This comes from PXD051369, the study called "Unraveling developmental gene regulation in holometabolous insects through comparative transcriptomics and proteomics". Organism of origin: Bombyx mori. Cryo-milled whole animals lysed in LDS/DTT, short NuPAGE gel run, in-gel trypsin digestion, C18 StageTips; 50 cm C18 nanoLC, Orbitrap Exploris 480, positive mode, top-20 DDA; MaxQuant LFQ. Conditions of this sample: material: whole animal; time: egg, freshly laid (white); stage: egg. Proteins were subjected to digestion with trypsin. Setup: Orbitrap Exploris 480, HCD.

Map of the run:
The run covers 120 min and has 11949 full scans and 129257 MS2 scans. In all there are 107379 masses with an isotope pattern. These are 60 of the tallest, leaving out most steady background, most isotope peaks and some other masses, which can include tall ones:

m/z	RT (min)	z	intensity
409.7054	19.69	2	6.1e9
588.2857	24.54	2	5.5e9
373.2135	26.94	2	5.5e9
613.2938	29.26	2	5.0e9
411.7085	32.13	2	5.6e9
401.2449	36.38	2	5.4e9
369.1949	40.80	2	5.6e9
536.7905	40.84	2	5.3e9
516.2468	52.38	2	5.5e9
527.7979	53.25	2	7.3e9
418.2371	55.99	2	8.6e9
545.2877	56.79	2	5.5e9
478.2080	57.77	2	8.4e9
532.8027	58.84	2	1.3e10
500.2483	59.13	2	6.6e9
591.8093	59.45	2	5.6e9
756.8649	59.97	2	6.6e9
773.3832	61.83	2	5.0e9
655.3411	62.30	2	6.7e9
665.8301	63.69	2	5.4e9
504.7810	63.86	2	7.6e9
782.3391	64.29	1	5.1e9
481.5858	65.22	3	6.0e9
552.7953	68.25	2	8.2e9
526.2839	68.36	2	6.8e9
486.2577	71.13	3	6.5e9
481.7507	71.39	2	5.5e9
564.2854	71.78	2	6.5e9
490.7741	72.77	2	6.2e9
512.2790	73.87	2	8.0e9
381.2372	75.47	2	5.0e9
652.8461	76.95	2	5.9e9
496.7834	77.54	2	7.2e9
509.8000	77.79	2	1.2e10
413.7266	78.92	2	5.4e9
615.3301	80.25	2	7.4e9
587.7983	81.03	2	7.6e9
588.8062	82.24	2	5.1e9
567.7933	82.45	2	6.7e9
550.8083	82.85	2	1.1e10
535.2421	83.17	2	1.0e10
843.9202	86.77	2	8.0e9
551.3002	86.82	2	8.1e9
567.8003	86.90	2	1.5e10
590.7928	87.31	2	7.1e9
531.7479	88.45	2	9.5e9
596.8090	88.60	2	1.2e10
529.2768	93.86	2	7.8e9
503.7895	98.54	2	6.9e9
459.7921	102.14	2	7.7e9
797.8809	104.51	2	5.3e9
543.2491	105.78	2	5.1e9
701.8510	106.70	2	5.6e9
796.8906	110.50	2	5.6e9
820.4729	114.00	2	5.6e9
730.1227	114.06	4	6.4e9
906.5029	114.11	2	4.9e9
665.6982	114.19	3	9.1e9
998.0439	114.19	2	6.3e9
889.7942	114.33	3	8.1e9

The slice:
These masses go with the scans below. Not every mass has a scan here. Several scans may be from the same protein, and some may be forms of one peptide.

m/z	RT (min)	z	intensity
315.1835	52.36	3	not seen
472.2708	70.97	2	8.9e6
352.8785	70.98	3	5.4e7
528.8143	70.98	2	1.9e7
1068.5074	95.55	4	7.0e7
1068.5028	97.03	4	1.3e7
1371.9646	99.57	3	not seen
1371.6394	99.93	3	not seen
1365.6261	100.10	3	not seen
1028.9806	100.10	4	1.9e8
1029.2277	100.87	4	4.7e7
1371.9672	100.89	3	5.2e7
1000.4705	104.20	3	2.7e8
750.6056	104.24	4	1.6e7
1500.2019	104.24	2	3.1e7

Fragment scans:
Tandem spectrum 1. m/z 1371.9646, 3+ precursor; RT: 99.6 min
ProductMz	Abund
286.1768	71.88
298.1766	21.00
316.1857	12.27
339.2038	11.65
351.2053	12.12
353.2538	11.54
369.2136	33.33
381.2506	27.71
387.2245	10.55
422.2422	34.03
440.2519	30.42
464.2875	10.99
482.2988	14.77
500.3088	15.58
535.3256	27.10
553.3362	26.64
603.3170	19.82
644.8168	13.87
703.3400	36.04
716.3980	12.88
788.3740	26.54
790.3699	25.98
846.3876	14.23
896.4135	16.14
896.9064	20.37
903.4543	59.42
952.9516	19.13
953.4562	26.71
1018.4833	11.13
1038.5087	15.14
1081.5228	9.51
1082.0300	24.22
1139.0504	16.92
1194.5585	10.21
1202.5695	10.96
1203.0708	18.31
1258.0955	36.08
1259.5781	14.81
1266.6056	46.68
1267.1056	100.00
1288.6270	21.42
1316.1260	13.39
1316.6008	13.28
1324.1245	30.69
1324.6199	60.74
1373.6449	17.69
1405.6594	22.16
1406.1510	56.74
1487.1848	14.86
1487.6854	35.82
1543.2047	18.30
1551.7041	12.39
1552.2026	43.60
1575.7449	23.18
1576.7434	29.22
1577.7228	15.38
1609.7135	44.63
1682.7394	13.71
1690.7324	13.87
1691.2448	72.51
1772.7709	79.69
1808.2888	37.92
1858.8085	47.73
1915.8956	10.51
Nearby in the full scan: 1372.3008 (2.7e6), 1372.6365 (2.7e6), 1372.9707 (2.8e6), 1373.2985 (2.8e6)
Putative peptide: ALTITAYYDEYYN[Deamidated]QQNSGILTDATDRNDLSPNSETR
Confidence: 55%
Other possibilities: ALTITAYYDEYYNQQN[Deamidated]SGILTDATDRNDLSPNSETR [35%]
What each peak is under the best match:
286.1768	b3
298.1766	LSP internal
316.1857	TIT internal
381.2506	b4-H2O
387.2245	TITA internal
482.2988	b5-H2O
500.3088	b5
553.3362	b6-H2O
644.8168	y11++
703.3400	y6
716.3980	b7-H2O
788.3740	y14++
790.3699	y7
896.4135	y16++
903.4543	y8
952.9516	y17++
953.4562	y17++ M+1
1018.4833	y9
1081.5228	y20++
1082.0300	y20++ M+1
1202.5695	y22++
1203.0708	y22++ M+1
1258.0955	y23-NH3++
1266.6056	y23++
1267.1056	y23++ M+1
1288.6270	y11
1324.1245	y24++
1324.6199	y24++ M+1
1405.6594	y25++
1406.1510	y25++ M+1
1487.1848	y26++
1487.6854	y13-NH3
1543.2047	y27-NH3++
1551.7041	y27++
1552.2026	y27++ M+1
1575.7449	y14
1576.7434	y14 M+1

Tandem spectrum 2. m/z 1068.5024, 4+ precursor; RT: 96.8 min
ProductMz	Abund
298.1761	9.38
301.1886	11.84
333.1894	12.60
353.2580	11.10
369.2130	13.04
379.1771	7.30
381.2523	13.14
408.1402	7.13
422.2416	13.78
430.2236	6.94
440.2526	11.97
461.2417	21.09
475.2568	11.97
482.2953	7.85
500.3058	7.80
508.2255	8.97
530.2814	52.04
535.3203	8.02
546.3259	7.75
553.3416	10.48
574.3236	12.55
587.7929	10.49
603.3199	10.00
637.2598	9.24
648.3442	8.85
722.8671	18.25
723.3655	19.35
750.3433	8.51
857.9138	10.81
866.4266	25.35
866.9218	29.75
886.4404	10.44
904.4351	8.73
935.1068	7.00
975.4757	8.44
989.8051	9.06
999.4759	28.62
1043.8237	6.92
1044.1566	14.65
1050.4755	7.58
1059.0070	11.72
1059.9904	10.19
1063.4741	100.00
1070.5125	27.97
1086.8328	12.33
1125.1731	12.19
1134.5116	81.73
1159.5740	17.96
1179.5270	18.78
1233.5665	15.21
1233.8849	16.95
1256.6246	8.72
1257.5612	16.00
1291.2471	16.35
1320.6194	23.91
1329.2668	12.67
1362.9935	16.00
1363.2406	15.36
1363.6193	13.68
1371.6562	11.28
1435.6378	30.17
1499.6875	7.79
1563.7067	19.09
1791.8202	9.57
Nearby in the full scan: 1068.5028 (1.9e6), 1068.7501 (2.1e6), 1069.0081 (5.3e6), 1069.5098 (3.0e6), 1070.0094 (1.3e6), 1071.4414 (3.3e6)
Putative peptide: ALTITAYYDEYYNQQN[Deamidated]SGILTDATDRNDLSPNSETRR picked at isotope +1
Confidence: 35%
Other possibilities: ALTITAYYDEYYN[Deamidated]QQNSGILTDATDRNDLSPNSETRR picked at isotope +1 [30%]; ALTITAYYDEYYNQQNSGILTDATDRNDLSPNSETRR picked at isotope +2 [10%]; ALTITAYYDEYYNQ[Deamidated]QNSGILTDATDRNDLSPNSETRR picked at isotope +1 [5%]
What each peak is under the best match:
298.1761	LSP internal
381.2523	b4-H2O
408.1402	YDE internal
430.2236	y7++
482.2953	b5-H2O
500.3058	b5
530.2814	y9++
553.3416	b6-H2O
587.7929	y10++
648.3442	y5
722.8671	y12++
723.3655	y12++ M+1
857.9138	y15-NH3++
866.4266	y15++
866.9218	y15++ M+1
935.1068	y25+++
1043.8237	y27+++
1044.1566	y27+++ M+1
1086.8328	y28+++
1125.1731	y29+++
1159.5740	y21++
1179.5270	y30+++
1233.8849	y31+++
1257.5612	y32+++
1291.2471	y33+++
1563.7067	b13-H2O

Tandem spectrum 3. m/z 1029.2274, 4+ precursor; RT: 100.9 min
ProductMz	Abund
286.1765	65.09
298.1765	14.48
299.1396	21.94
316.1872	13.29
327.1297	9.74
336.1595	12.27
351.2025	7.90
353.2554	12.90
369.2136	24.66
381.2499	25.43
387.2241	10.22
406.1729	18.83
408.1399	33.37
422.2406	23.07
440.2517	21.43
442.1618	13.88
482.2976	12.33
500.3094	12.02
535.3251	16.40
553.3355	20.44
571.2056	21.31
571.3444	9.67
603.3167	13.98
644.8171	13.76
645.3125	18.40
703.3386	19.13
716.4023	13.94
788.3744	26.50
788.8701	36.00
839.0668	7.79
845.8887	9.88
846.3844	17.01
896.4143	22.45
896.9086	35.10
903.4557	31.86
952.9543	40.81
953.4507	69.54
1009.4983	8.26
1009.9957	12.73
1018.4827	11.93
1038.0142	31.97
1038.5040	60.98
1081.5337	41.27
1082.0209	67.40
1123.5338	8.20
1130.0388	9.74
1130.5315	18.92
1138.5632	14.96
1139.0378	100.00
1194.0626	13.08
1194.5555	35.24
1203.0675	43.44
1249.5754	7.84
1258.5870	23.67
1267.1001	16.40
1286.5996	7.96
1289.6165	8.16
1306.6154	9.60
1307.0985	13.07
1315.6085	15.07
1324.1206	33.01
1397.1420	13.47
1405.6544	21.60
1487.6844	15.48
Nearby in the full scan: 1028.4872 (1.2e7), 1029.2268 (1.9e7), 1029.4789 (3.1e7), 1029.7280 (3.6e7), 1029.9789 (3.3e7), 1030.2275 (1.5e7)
Putative peptide: ALTITAYYDEYYNQQNSGILTDATDRN[Deamidated]DLSPNSETR
Confidence: 95%
Other possibilities: none
What each peak is:
286.1765	b3
298.1765	LSP internal
299.1396	SPN internal
316.1872	TIT internal
336.1595	TAY internal
381.2499	b4-H2O
387.2241	TITA internal
406.1729	YNQ internal
408.1399	YDE internal
442.1618	YYD internal
482.2976	b5-H2O
500.3094	b5
553.3355	b6-H2O
571.2056	YYDE internal
571.3444	b6
645.3125	y11++
703.3386	y6
716.4023	b7-H2O
788.8701	y14++
846.3844	y15++
896.9086	y16++
903.4557	y8
953.4507	y17++
1009.9957	y18++
1018.4827	y9
1038.5040	y19++
1082.0209	y20++
1123.5338	b10-H2O
1130.0388	y21-H2O++
1130.5315	y21-NH3++
1139.0378	y21++
1194.0626	y22-H2O++
1194.5555	y22-NH3++
1203.0675	y22++
1258.5870	y23-NH3++
1267.1001	y23++
1286.5996	b11-H2O
1289.6165	y11
1315.6085	y24-NH3++
1324.1206	y24++
1397.1420	y25-NH3++
1405.6544	y25++
1487.6844	y13-H2O

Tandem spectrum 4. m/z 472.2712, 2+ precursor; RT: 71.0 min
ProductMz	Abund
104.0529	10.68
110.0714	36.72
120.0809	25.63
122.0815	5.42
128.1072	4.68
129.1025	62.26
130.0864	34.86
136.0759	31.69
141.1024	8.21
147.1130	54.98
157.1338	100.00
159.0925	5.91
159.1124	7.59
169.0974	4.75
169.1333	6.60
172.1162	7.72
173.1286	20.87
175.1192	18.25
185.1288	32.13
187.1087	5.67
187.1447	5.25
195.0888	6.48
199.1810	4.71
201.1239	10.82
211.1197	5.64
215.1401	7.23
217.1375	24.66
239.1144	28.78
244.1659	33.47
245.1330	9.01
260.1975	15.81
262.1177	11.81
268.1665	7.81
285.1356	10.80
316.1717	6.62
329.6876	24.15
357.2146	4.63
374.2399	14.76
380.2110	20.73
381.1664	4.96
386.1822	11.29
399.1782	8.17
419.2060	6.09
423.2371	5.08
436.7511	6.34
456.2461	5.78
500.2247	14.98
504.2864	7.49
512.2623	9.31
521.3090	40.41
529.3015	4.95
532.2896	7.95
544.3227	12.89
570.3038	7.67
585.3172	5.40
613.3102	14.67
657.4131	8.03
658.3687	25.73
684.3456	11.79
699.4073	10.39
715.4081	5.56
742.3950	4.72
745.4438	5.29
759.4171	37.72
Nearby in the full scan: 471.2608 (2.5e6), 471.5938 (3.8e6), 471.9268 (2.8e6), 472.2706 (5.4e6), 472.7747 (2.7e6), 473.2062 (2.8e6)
Putative peptide: ALTHFNLK
Confidence: 99%
Other possibilities: none
What each peak is:
110.0714	H immonium
120.0809	F immonium
129.1025	y1-H2O
130.0864	y1-NH3
147.1130	y1
157.1338	a2
185.1288	b2
187.1447	LT-CO internal
211.1197	TH-CO internal
215.1401	LT internal
239.1144	TH internal
260.1975	y2
262.1177	FN internal
268.1665	b3-H2O
285.1356	HF internal
329.6876	y5++
357.2146	y3-NH3
374.2399	y3
380.2110	y6++
386.1822	THF internal
399.1782	HFN internal
423.2371	b4
436.7511	y7++
500.2247	THFN internal
504.2864	y4-NH3
512.2623	HFNL internal
521.3090	y4
570.3038	b5
658.3687	y5
684.3456	b6
742.3950	y6-NH3
759.4171	y6

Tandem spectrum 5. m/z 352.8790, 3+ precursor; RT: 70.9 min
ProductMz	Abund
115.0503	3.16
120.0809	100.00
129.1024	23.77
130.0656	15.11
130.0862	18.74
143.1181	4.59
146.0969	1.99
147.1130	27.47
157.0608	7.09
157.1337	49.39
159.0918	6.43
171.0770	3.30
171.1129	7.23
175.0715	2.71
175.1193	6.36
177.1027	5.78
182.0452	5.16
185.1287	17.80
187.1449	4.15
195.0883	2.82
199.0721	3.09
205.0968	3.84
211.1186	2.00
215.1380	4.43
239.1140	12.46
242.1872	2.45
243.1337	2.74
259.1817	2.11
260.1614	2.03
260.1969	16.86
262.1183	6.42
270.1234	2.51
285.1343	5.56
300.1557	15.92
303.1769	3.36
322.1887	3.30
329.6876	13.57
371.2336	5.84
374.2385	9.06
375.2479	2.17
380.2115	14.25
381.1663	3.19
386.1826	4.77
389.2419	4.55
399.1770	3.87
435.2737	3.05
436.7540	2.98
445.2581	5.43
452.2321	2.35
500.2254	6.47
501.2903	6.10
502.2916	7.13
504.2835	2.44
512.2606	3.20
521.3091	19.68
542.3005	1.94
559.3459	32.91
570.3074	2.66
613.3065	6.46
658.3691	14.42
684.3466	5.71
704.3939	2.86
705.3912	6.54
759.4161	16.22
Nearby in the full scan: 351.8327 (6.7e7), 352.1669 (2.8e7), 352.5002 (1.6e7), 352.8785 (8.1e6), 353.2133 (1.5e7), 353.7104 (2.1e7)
Against scan 4, the neutral mass is about 113.09 Da heavier. The two peak together, so the shorter may have broken off the longer in the ion source. Recurring here: that scan's y2, y3, y4, y5, y5++, y6, y6++ and y7++.
Putative peptide: IALTHFNLK
Confidence: 99%
Other possibilities: none
What each peak is:
120.0809	F immonium
129.1024	y1-H2O
130.0862	y1-NH3
147.1130	y1
157.1337	a2
185.1287	b2
187.1449	LT-CO internal
211.1186	TH-CO internal
215.1380	LT internal
239.1140	TH internal
242.1872	y2-H2O
260.1969	y2
262.1183	FN internal
285.1343	HF internal
329.6876	y5++
374.2385	y3
380.2115	y6++
386.1826	THF internal
399.1770	HFN internal
436.7540	y7++
500.2254	THFN internal
504.2835	y4-NH3
512.2606	HFNL internal
521.3091	y4
658.3691	y5
759.4161	y6

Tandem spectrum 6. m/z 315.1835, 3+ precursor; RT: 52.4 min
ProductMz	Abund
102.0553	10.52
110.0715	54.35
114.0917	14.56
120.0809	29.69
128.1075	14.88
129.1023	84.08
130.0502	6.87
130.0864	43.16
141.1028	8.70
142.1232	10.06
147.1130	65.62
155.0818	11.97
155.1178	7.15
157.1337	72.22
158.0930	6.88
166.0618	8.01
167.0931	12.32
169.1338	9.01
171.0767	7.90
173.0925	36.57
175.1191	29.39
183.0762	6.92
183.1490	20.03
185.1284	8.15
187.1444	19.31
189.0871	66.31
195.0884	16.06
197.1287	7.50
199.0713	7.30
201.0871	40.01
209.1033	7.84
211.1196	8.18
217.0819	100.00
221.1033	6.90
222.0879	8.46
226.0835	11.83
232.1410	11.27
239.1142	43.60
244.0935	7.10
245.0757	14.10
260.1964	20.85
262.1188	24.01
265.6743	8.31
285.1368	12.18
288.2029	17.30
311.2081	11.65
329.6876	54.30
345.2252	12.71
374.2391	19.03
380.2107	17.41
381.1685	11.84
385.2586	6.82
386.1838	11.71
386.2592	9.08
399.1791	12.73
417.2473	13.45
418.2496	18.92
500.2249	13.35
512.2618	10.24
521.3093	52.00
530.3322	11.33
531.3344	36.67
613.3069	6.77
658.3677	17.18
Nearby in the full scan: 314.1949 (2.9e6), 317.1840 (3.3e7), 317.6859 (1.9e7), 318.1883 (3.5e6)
Same neutral mass as scan 4, at another charge, but 19 min earlier. The peaks in common include that scan's b2, y1, y2, y3, y4, y5, y5++ and y6++.
Putative peptide: ALTHFNLK
Confidence: 99%
Other possibilities: none
What each peak is:
110.0715	H immonium
120.0809	F immonium
129.1023	y1-H2O
130.0864	y1-NH3
147.1130	y1
157.1337	a2
185.1284	b2
260.1964	y2
329.6876	y5++
374.2391	y3
380.2107	y6++
386.1838	THF internal
399.1791	HFN internal
500.2249	THFN internal
512.2618	HFNL internal
521.3093	y4
658.3677	y5

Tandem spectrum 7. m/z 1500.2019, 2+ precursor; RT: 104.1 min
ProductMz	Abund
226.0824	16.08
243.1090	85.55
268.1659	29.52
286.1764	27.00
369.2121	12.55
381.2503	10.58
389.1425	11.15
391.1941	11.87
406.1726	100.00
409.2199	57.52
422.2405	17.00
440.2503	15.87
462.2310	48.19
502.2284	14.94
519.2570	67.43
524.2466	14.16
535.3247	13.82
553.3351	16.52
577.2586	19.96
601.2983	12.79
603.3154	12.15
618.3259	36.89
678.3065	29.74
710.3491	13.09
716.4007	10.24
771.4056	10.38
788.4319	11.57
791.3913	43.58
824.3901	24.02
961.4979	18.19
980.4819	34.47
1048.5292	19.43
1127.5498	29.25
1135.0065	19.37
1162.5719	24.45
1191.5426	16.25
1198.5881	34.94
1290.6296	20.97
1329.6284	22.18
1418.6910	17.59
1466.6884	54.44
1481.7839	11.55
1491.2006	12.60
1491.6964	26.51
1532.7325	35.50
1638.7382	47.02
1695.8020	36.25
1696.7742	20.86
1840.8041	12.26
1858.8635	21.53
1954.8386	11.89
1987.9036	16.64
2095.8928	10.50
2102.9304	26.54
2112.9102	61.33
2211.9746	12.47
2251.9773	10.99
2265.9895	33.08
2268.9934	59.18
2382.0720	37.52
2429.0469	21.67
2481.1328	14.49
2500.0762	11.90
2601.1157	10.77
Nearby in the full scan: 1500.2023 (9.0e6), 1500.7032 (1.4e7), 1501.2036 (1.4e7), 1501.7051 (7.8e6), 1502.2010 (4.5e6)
Putative peptide: ALTITAYYDEYYNQQNSGILTDATDR
Confidence: 99%
Other possibilities: none
What each peak is:
268.1659	b3-H2O
286.1764	b3
381.2503	b4-H2O
391.1941	y3
406.1726	YNQ internal
462.2310	y4
553.3351	b6-H2O
577.2586	y5
678.3065	y6
716.4007	b7-H2O
791.3913	y7
961.4979	y9
1048.5292	y10
1162.5719	y11
1290.6296	y12
1418.6910	y13
1491.2006	precursor-H2O++
1491.6964	precursor-NH3++
1532.7325	y14
1695.8020	y15
1858.8635	y16
1987.9036	y17
2102.9304	y18
2265.9895	y19
2429.0469	y20
2500.0762	y21

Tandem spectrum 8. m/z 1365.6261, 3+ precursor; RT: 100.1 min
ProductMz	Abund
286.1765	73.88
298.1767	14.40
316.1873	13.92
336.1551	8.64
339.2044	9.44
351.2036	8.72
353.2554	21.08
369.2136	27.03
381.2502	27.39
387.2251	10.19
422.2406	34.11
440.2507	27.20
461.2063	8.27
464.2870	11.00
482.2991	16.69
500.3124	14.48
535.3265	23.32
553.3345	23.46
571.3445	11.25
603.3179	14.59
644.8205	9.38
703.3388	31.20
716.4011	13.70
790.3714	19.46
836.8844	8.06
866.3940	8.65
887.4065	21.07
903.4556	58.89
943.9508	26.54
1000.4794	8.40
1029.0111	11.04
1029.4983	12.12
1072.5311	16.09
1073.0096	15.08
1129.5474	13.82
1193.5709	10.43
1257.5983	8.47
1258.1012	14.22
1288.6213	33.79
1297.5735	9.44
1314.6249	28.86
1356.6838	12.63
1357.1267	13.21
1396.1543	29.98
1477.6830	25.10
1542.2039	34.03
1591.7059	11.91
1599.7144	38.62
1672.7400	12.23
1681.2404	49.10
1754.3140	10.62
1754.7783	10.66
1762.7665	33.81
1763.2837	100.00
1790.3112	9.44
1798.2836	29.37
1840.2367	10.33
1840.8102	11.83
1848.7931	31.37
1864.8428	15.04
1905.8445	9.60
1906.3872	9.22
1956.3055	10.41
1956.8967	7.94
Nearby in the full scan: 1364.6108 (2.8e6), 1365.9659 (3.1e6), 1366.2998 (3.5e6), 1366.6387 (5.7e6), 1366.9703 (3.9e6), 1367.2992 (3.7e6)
Putative peptide: ALTITAYYDEYYNQQNSGILTD[Dehydrated]ATDRNDLSPNSETR
Confidence: 30%
Other possibilities: ALTITAYYDEYYNQQNSGILTDATD[Dehydrated]RNDLSPNSETR [30%]; ALTITAYYDEYYNQQNSGILTDAT[Dehydrated]DRNDLSPNSETR [20%]
What each peak is under the best match:
286.1765	b3
298.1767	LSP internal
316.1873	TIT internal
336.1551	TAY internal
381.2502	b4-H2O
387.2251	TITA internal
482.2991	b5-H2O
500.3124	b5
553.3345	b6-H2O
571.3445	b6
644.8205	y11++
703.3388	y6
716.4011	b7-H2O
790.3714	y7
836.8844	y15++
887.4065	y16++
903.4556	y8
943.9508	y17++
1000.4794	y18++
1029.0111	y19++
1072.5311	y20++
1129.5474	y21++
1193.5709	y22++
1257.5983	y23++
1258.1012	y23++ M+1
1288.6213	y11
1314.6249	y24++
1396.1543	y25++
1477.6830	y26++
1542.2039	y27++
1599.7144	y28++
1672.7400	y15
1681.2404	y29++
1762.7665	y30++
1798.2836	y31++
1848.7931	y32++

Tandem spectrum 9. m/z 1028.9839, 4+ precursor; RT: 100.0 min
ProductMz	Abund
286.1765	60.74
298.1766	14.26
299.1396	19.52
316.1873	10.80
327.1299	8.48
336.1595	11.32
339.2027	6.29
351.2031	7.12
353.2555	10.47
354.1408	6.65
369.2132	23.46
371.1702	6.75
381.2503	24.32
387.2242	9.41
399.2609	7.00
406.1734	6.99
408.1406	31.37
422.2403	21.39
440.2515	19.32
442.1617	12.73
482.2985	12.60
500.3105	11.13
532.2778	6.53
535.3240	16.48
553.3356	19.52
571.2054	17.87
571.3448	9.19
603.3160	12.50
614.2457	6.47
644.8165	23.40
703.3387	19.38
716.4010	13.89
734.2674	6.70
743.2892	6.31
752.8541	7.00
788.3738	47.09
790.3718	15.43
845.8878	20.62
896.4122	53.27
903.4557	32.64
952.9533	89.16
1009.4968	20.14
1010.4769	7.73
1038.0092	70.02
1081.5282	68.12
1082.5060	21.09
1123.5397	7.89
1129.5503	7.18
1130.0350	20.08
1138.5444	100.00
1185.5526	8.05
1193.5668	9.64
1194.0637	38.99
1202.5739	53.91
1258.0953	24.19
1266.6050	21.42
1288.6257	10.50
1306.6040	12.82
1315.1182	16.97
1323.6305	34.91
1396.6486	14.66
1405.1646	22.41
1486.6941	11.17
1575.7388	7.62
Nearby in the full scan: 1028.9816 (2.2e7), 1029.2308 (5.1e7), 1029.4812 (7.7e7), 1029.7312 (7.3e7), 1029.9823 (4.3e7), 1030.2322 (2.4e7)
Relative to scan 3, this peptide measures about 0.97 Da lighter. Shared peaks include that scan's b3, b5, b6, y6 and y8. Shifted by that mass, divided by the ion's charge: scan 3's y11 to 1288.6257, y11++ to 644.8165, y14++ to 788.3738, y15++ to 845.8878, y16++ to 896.4122.
Putative peptide: ALTITAYYDEYYNQQNSGILTDATDRNDLSPNSETR
Confidence: 99%
Other possibilities: none
What each peak is:
286.1765	b3
298.1766	LSP internal
316.1873	TIT internal
371.1702	NQQ internal
381.2503	b4-H2O
387.2242	TITA internal
399.2609	b4
406.1734	YNQ internal
408.1406	YDE internal
442.1617	YYD internal
482.2985	b5-H2O
500.3105	b5
553.3356	b6-H2O
571.2054	YYDE internal
571.3448	b6
644.8165	y11++
703.3387	y6
716.4010	b7-H2O
752.8541	y13++
788.3738	y14++
790.3718	y7
845.8878	y15++
896.4122	y16++
903.4557	y8
952.9533	y17++
1009.4968	y18++
1038.0092	y19++
1081.5282	y20++
1123.5397	b10-H2O
1130.0350	y21-NH3++
1138.5444	y21++
1193.5668	y22-H2O++
1194.0637	y22-NH3++
1202.5739	y22++
1258.0953	y23-NH3++
1266.6050	y23++
1288.6257	y11
1315.1182	y24-NH3++
1323.6305	y24++
1396.6486	y25-NH3++
1405.1646	y25++
1486.6941	y26++
1575.7388	y14

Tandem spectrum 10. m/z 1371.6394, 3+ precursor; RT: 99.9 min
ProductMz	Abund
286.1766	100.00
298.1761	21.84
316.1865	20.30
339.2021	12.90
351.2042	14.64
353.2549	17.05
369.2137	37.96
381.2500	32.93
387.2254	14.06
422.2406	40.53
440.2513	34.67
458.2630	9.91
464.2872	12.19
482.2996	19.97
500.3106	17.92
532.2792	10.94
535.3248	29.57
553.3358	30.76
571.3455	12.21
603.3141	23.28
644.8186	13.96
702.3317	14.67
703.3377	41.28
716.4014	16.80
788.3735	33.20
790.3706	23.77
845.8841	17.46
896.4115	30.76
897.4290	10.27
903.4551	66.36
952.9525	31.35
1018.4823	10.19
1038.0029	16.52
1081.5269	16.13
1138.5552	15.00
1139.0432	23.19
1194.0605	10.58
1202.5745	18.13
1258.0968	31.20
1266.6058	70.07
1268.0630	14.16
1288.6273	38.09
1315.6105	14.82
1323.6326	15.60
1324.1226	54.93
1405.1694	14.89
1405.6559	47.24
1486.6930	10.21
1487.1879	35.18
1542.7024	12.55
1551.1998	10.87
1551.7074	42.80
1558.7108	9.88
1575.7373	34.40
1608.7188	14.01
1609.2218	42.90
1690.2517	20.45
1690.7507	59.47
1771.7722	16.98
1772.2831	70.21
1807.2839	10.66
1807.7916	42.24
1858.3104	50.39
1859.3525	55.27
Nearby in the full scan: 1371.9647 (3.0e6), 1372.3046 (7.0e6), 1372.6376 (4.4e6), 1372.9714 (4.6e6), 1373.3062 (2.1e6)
Same neutral mass as scan 9, in a different charge state and at about the same time. Recurring here: scan 9's y19++, y20++, y21++, y22++, y23++, y24++, y25++ and y26++.
Putative peptide: ALTITAYYDEYYNQQNSGILTDATDRNDLSPNSETR
Confidence: 99%
Other possibilities: none
What each peak is:
286.1766	b3
298.1761	LSP internal
316.1865	TIT internal
381.2500	b4-H2O
387.2254	TITA internal
482.2996	b5-H2O
500.3106	b5
553.3358	b6-H2O
571.3455	b6
644.8186	y11++
702.3317	y12++
703.3377	y6
716.4014	b7-H2O
788.3735	y14++
790.3706	y7
845.8841	y15++
896.4115	y16++
903.4551	y8
952.9525	y17++
1018.4823	y9
1038.0029	y19++
1081.5269	y20++
1138.5552	y21++
1194.0605	y22-NH3++
1202.5745	y22++
1258.0968	y23-NH3++
1266.6058	y23++
1288.6273	y11
1323.6326	y24++
1405.1694	y25++
1486.6930	y26++
1487.1879	y26++ M+1
1542.7024	y27-NH3++
1551.1998	y27++
1558.7108	y14-NH3
1575.7373	y14
1608.7188	y28++
1609.2218	y28++ M+1
1690.2517	y29++
1690.7507	y15
1771.7722	y30++
1807.2839	y31++
1807.7916	y31++ M+1

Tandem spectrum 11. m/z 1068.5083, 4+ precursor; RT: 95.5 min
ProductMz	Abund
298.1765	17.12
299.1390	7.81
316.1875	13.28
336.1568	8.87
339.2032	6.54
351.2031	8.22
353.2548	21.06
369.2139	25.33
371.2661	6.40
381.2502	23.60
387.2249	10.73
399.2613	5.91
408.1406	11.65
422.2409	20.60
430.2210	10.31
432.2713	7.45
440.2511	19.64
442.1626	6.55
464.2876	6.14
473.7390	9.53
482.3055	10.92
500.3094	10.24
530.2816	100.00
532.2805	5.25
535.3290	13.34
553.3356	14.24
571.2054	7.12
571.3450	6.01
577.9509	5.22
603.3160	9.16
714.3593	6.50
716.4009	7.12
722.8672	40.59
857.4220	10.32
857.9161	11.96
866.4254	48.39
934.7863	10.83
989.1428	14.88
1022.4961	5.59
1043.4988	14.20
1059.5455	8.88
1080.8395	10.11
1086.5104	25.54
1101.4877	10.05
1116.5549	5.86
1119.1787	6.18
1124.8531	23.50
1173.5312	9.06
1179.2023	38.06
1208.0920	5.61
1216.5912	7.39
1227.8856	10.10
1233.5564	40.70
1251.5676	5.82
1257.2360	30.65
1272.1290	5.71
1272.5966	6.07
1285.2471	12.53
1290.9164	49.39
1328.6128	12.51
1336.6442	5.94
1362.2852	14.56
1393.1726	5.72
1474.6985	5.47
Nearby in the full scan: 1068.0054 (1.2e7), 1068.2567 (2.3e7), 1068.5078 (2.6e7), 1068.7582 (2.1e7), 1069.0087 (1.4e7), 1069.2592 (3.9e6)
Putative peptide: ALTITAYYDEYYNQQNSGILTDATDRNDLSPNSETRR picked at isotope +2
Confidence: 95%
Other possibilities: none
What each peak is:
298.1765	LSP internal
316.1875	TIT internal
336.1568	TAY internal
371.2661	a4
381.2502	b4-H2O
387.2249	TITA internal
399.2613	b4
408.1406	YDE internal
430.2210	y7++
432.2713	y3
442.1626	YYD internal
473.7390	y8++
500.3094	b5
530.2816	y9++
553.3356	b6-H2O
571.2054	YYDE internal
571.3450	b6
577.9509	y15+++
714.3593	y12-NH3++
716.4009	b7-H2O
722.8672	y12++
857.4220	y15-H2O++
857.9161	y15-NH3++
866.4254	y15++
934.7863	y25+++
989.1428	y26+++
1022.4961	y18-NH3++
1043.4988	y27+++
1059.5455	y9
1086.5104	y28+++
1124.8531	y29+++
1179.2023	y30+++
1208.0920	y22-NH3++
1216.5912	y22++
1233.5564	y31+++
1257.2360	y32+++
1290.9164	y33+++
1328.6128	y34+++
1362.2852	y35+++
1393.1726	y25-NH3++
1474.6985	y26-NH3++

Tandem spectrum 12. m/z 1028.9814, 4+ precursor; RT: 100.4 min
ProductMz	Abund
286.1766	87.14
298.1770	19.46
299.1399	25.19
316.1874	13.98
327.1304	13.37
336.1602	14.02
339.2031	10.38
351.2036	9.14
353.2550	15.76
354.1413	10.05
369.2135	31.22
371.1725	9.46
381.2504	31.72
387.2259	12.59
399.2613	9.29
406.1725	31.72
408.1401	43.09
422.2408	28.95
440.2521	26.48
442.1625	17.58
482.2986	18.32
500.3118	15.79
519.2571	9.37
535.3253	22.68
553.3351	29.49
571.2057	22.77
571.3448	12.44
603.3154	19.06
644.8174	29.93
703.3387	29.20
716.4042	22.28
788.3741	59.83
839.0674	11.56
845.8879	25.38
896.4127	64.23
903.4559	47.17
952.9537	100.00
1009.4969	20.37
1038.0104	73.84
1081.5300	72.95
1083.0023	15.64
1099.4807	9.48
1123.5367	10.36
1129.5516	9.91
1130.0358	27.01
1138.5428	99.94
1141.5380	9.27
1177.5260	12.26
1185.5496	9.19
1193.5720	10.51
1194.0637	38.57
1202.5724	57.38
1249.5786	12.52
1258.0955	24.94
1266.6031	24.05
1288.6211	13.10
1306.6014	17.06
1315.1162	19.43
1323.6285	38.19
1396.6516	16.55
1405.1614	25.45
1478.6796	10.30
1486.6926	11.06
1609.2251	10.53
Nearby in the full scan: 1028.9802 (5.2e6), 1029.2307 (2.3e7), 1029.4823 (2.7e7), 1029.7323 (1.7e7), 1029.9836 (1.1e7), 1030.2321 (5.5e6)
The same neutral mass as scan 10, in a different charge state and at about the same time. The peaks in common include scan 10's y19++, y20++, y21++, y22++, y23++, y24++, y25++ and y26++.
Putative peptide: ALTITAYYDEYYNQQNSGILTDATDRNDLSPNSETR
Confidence: 99%
Other possibilities: none
What each peak is:
286.1766	b3
298.1770	LSP internal
316.1874	TIT internal
381.2504	b4-H2O
387.2259	TITA internal
399.2613	b4
406.1725	YNQ internal
408.1401	YDE internal
442.1625	YYD internal
482.2986	b5-H2O
500.3118	b5
553.3351	b6-H2O
571.2057	YYDE internal
571.3448	b6
644.8174	y11++
703.3387	y6
716.4042	b7-H2O
788.3741	y14++
845.8879	y15++
896.4127	y16++
903.4559	y8
952.9537	y17++
1009.4969	y18++
1038.0104	y19++
1081.5300	y20++
1123.5367	b10-H2O
1130.0358	y21-NH3++
1138.5428	y21++
1141.5380	b10
1193.5720	y22-H2O++
1194.0637	y22-NH3++
1202.5724	y22++
1258.0955	y23-NH3++
1266.6031	y23++
1288.6211	y11
1315.1162	y24-NH3++
1323.6285	y24++
1396.6516	y25-NH3++
1405.1614	y25++
1486.6926	y26++

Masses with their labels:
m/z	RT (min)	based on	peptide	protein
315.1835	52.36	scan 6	ALTHFNLK	VG
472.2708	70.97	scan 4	ALTHFNLK	VG
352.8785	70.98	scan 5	IALTHFNLK	VG
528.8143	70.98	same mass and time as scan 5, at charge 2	IALTHFNLK	VG
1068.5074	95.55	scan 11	ALTITAYYDEYYNQQNSGILTDATDRNDLSPNSETRR picked at isotope +2	VG
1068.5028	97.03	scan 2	ALTITAYYDEYYNQQN[Deamidated]SGILTDATDRNDLSPNSETRR picked at isotope +1 (only a guess)	VG, if the peptide is right
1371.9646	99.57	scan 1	ALTITAYYDEYYN[Deamidated]QQNSGILTDATDRNDLSPNSETR (site uncertain)	VG
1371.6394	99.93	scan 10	ALTITAYYDEYYNQQNSGILTDATDRNDLSPNSETR	VG
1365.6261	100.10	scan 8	ALTITAYYDEYYNQQNSGILTD[Dehydrated]ATDRNDLSPNSETR (site uncertain)	VG
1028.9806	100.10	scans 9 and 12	ALTITAYYDEYYNQQNSGILTDATDRNDLSPNSETR	VG
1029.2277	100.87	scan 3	ALTITAYYDEYYNQQNSGILTDATDRN[Deamidated]DLSPNSETR	VG
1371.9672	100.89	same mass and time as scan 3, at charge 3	ALTITAYYDEYYNQQNSGILTDATDRN[Deamidated]DLSPNSETR	VG
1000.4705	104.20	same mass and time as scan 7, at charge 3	ALTITAYYDEYYNQQNSGILTDATDR	VG
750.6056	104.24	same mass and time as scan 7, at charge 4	ALTITAYYDEYYNQQNSGILTDATDR	VG
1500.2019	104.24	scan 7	ALTITAYYDEYYNQQNSGILTDATDR	VG

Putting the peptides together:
- Scans 1, 3, 4, 5, 6, 7, 8, 9, 10, 11 and 12: 5 peptides of Vitellogenin (VG, Q27309). These scans cover residues 1130-1138 and 1148-1184 of its 1782 residues. Scan 2 may belong here too.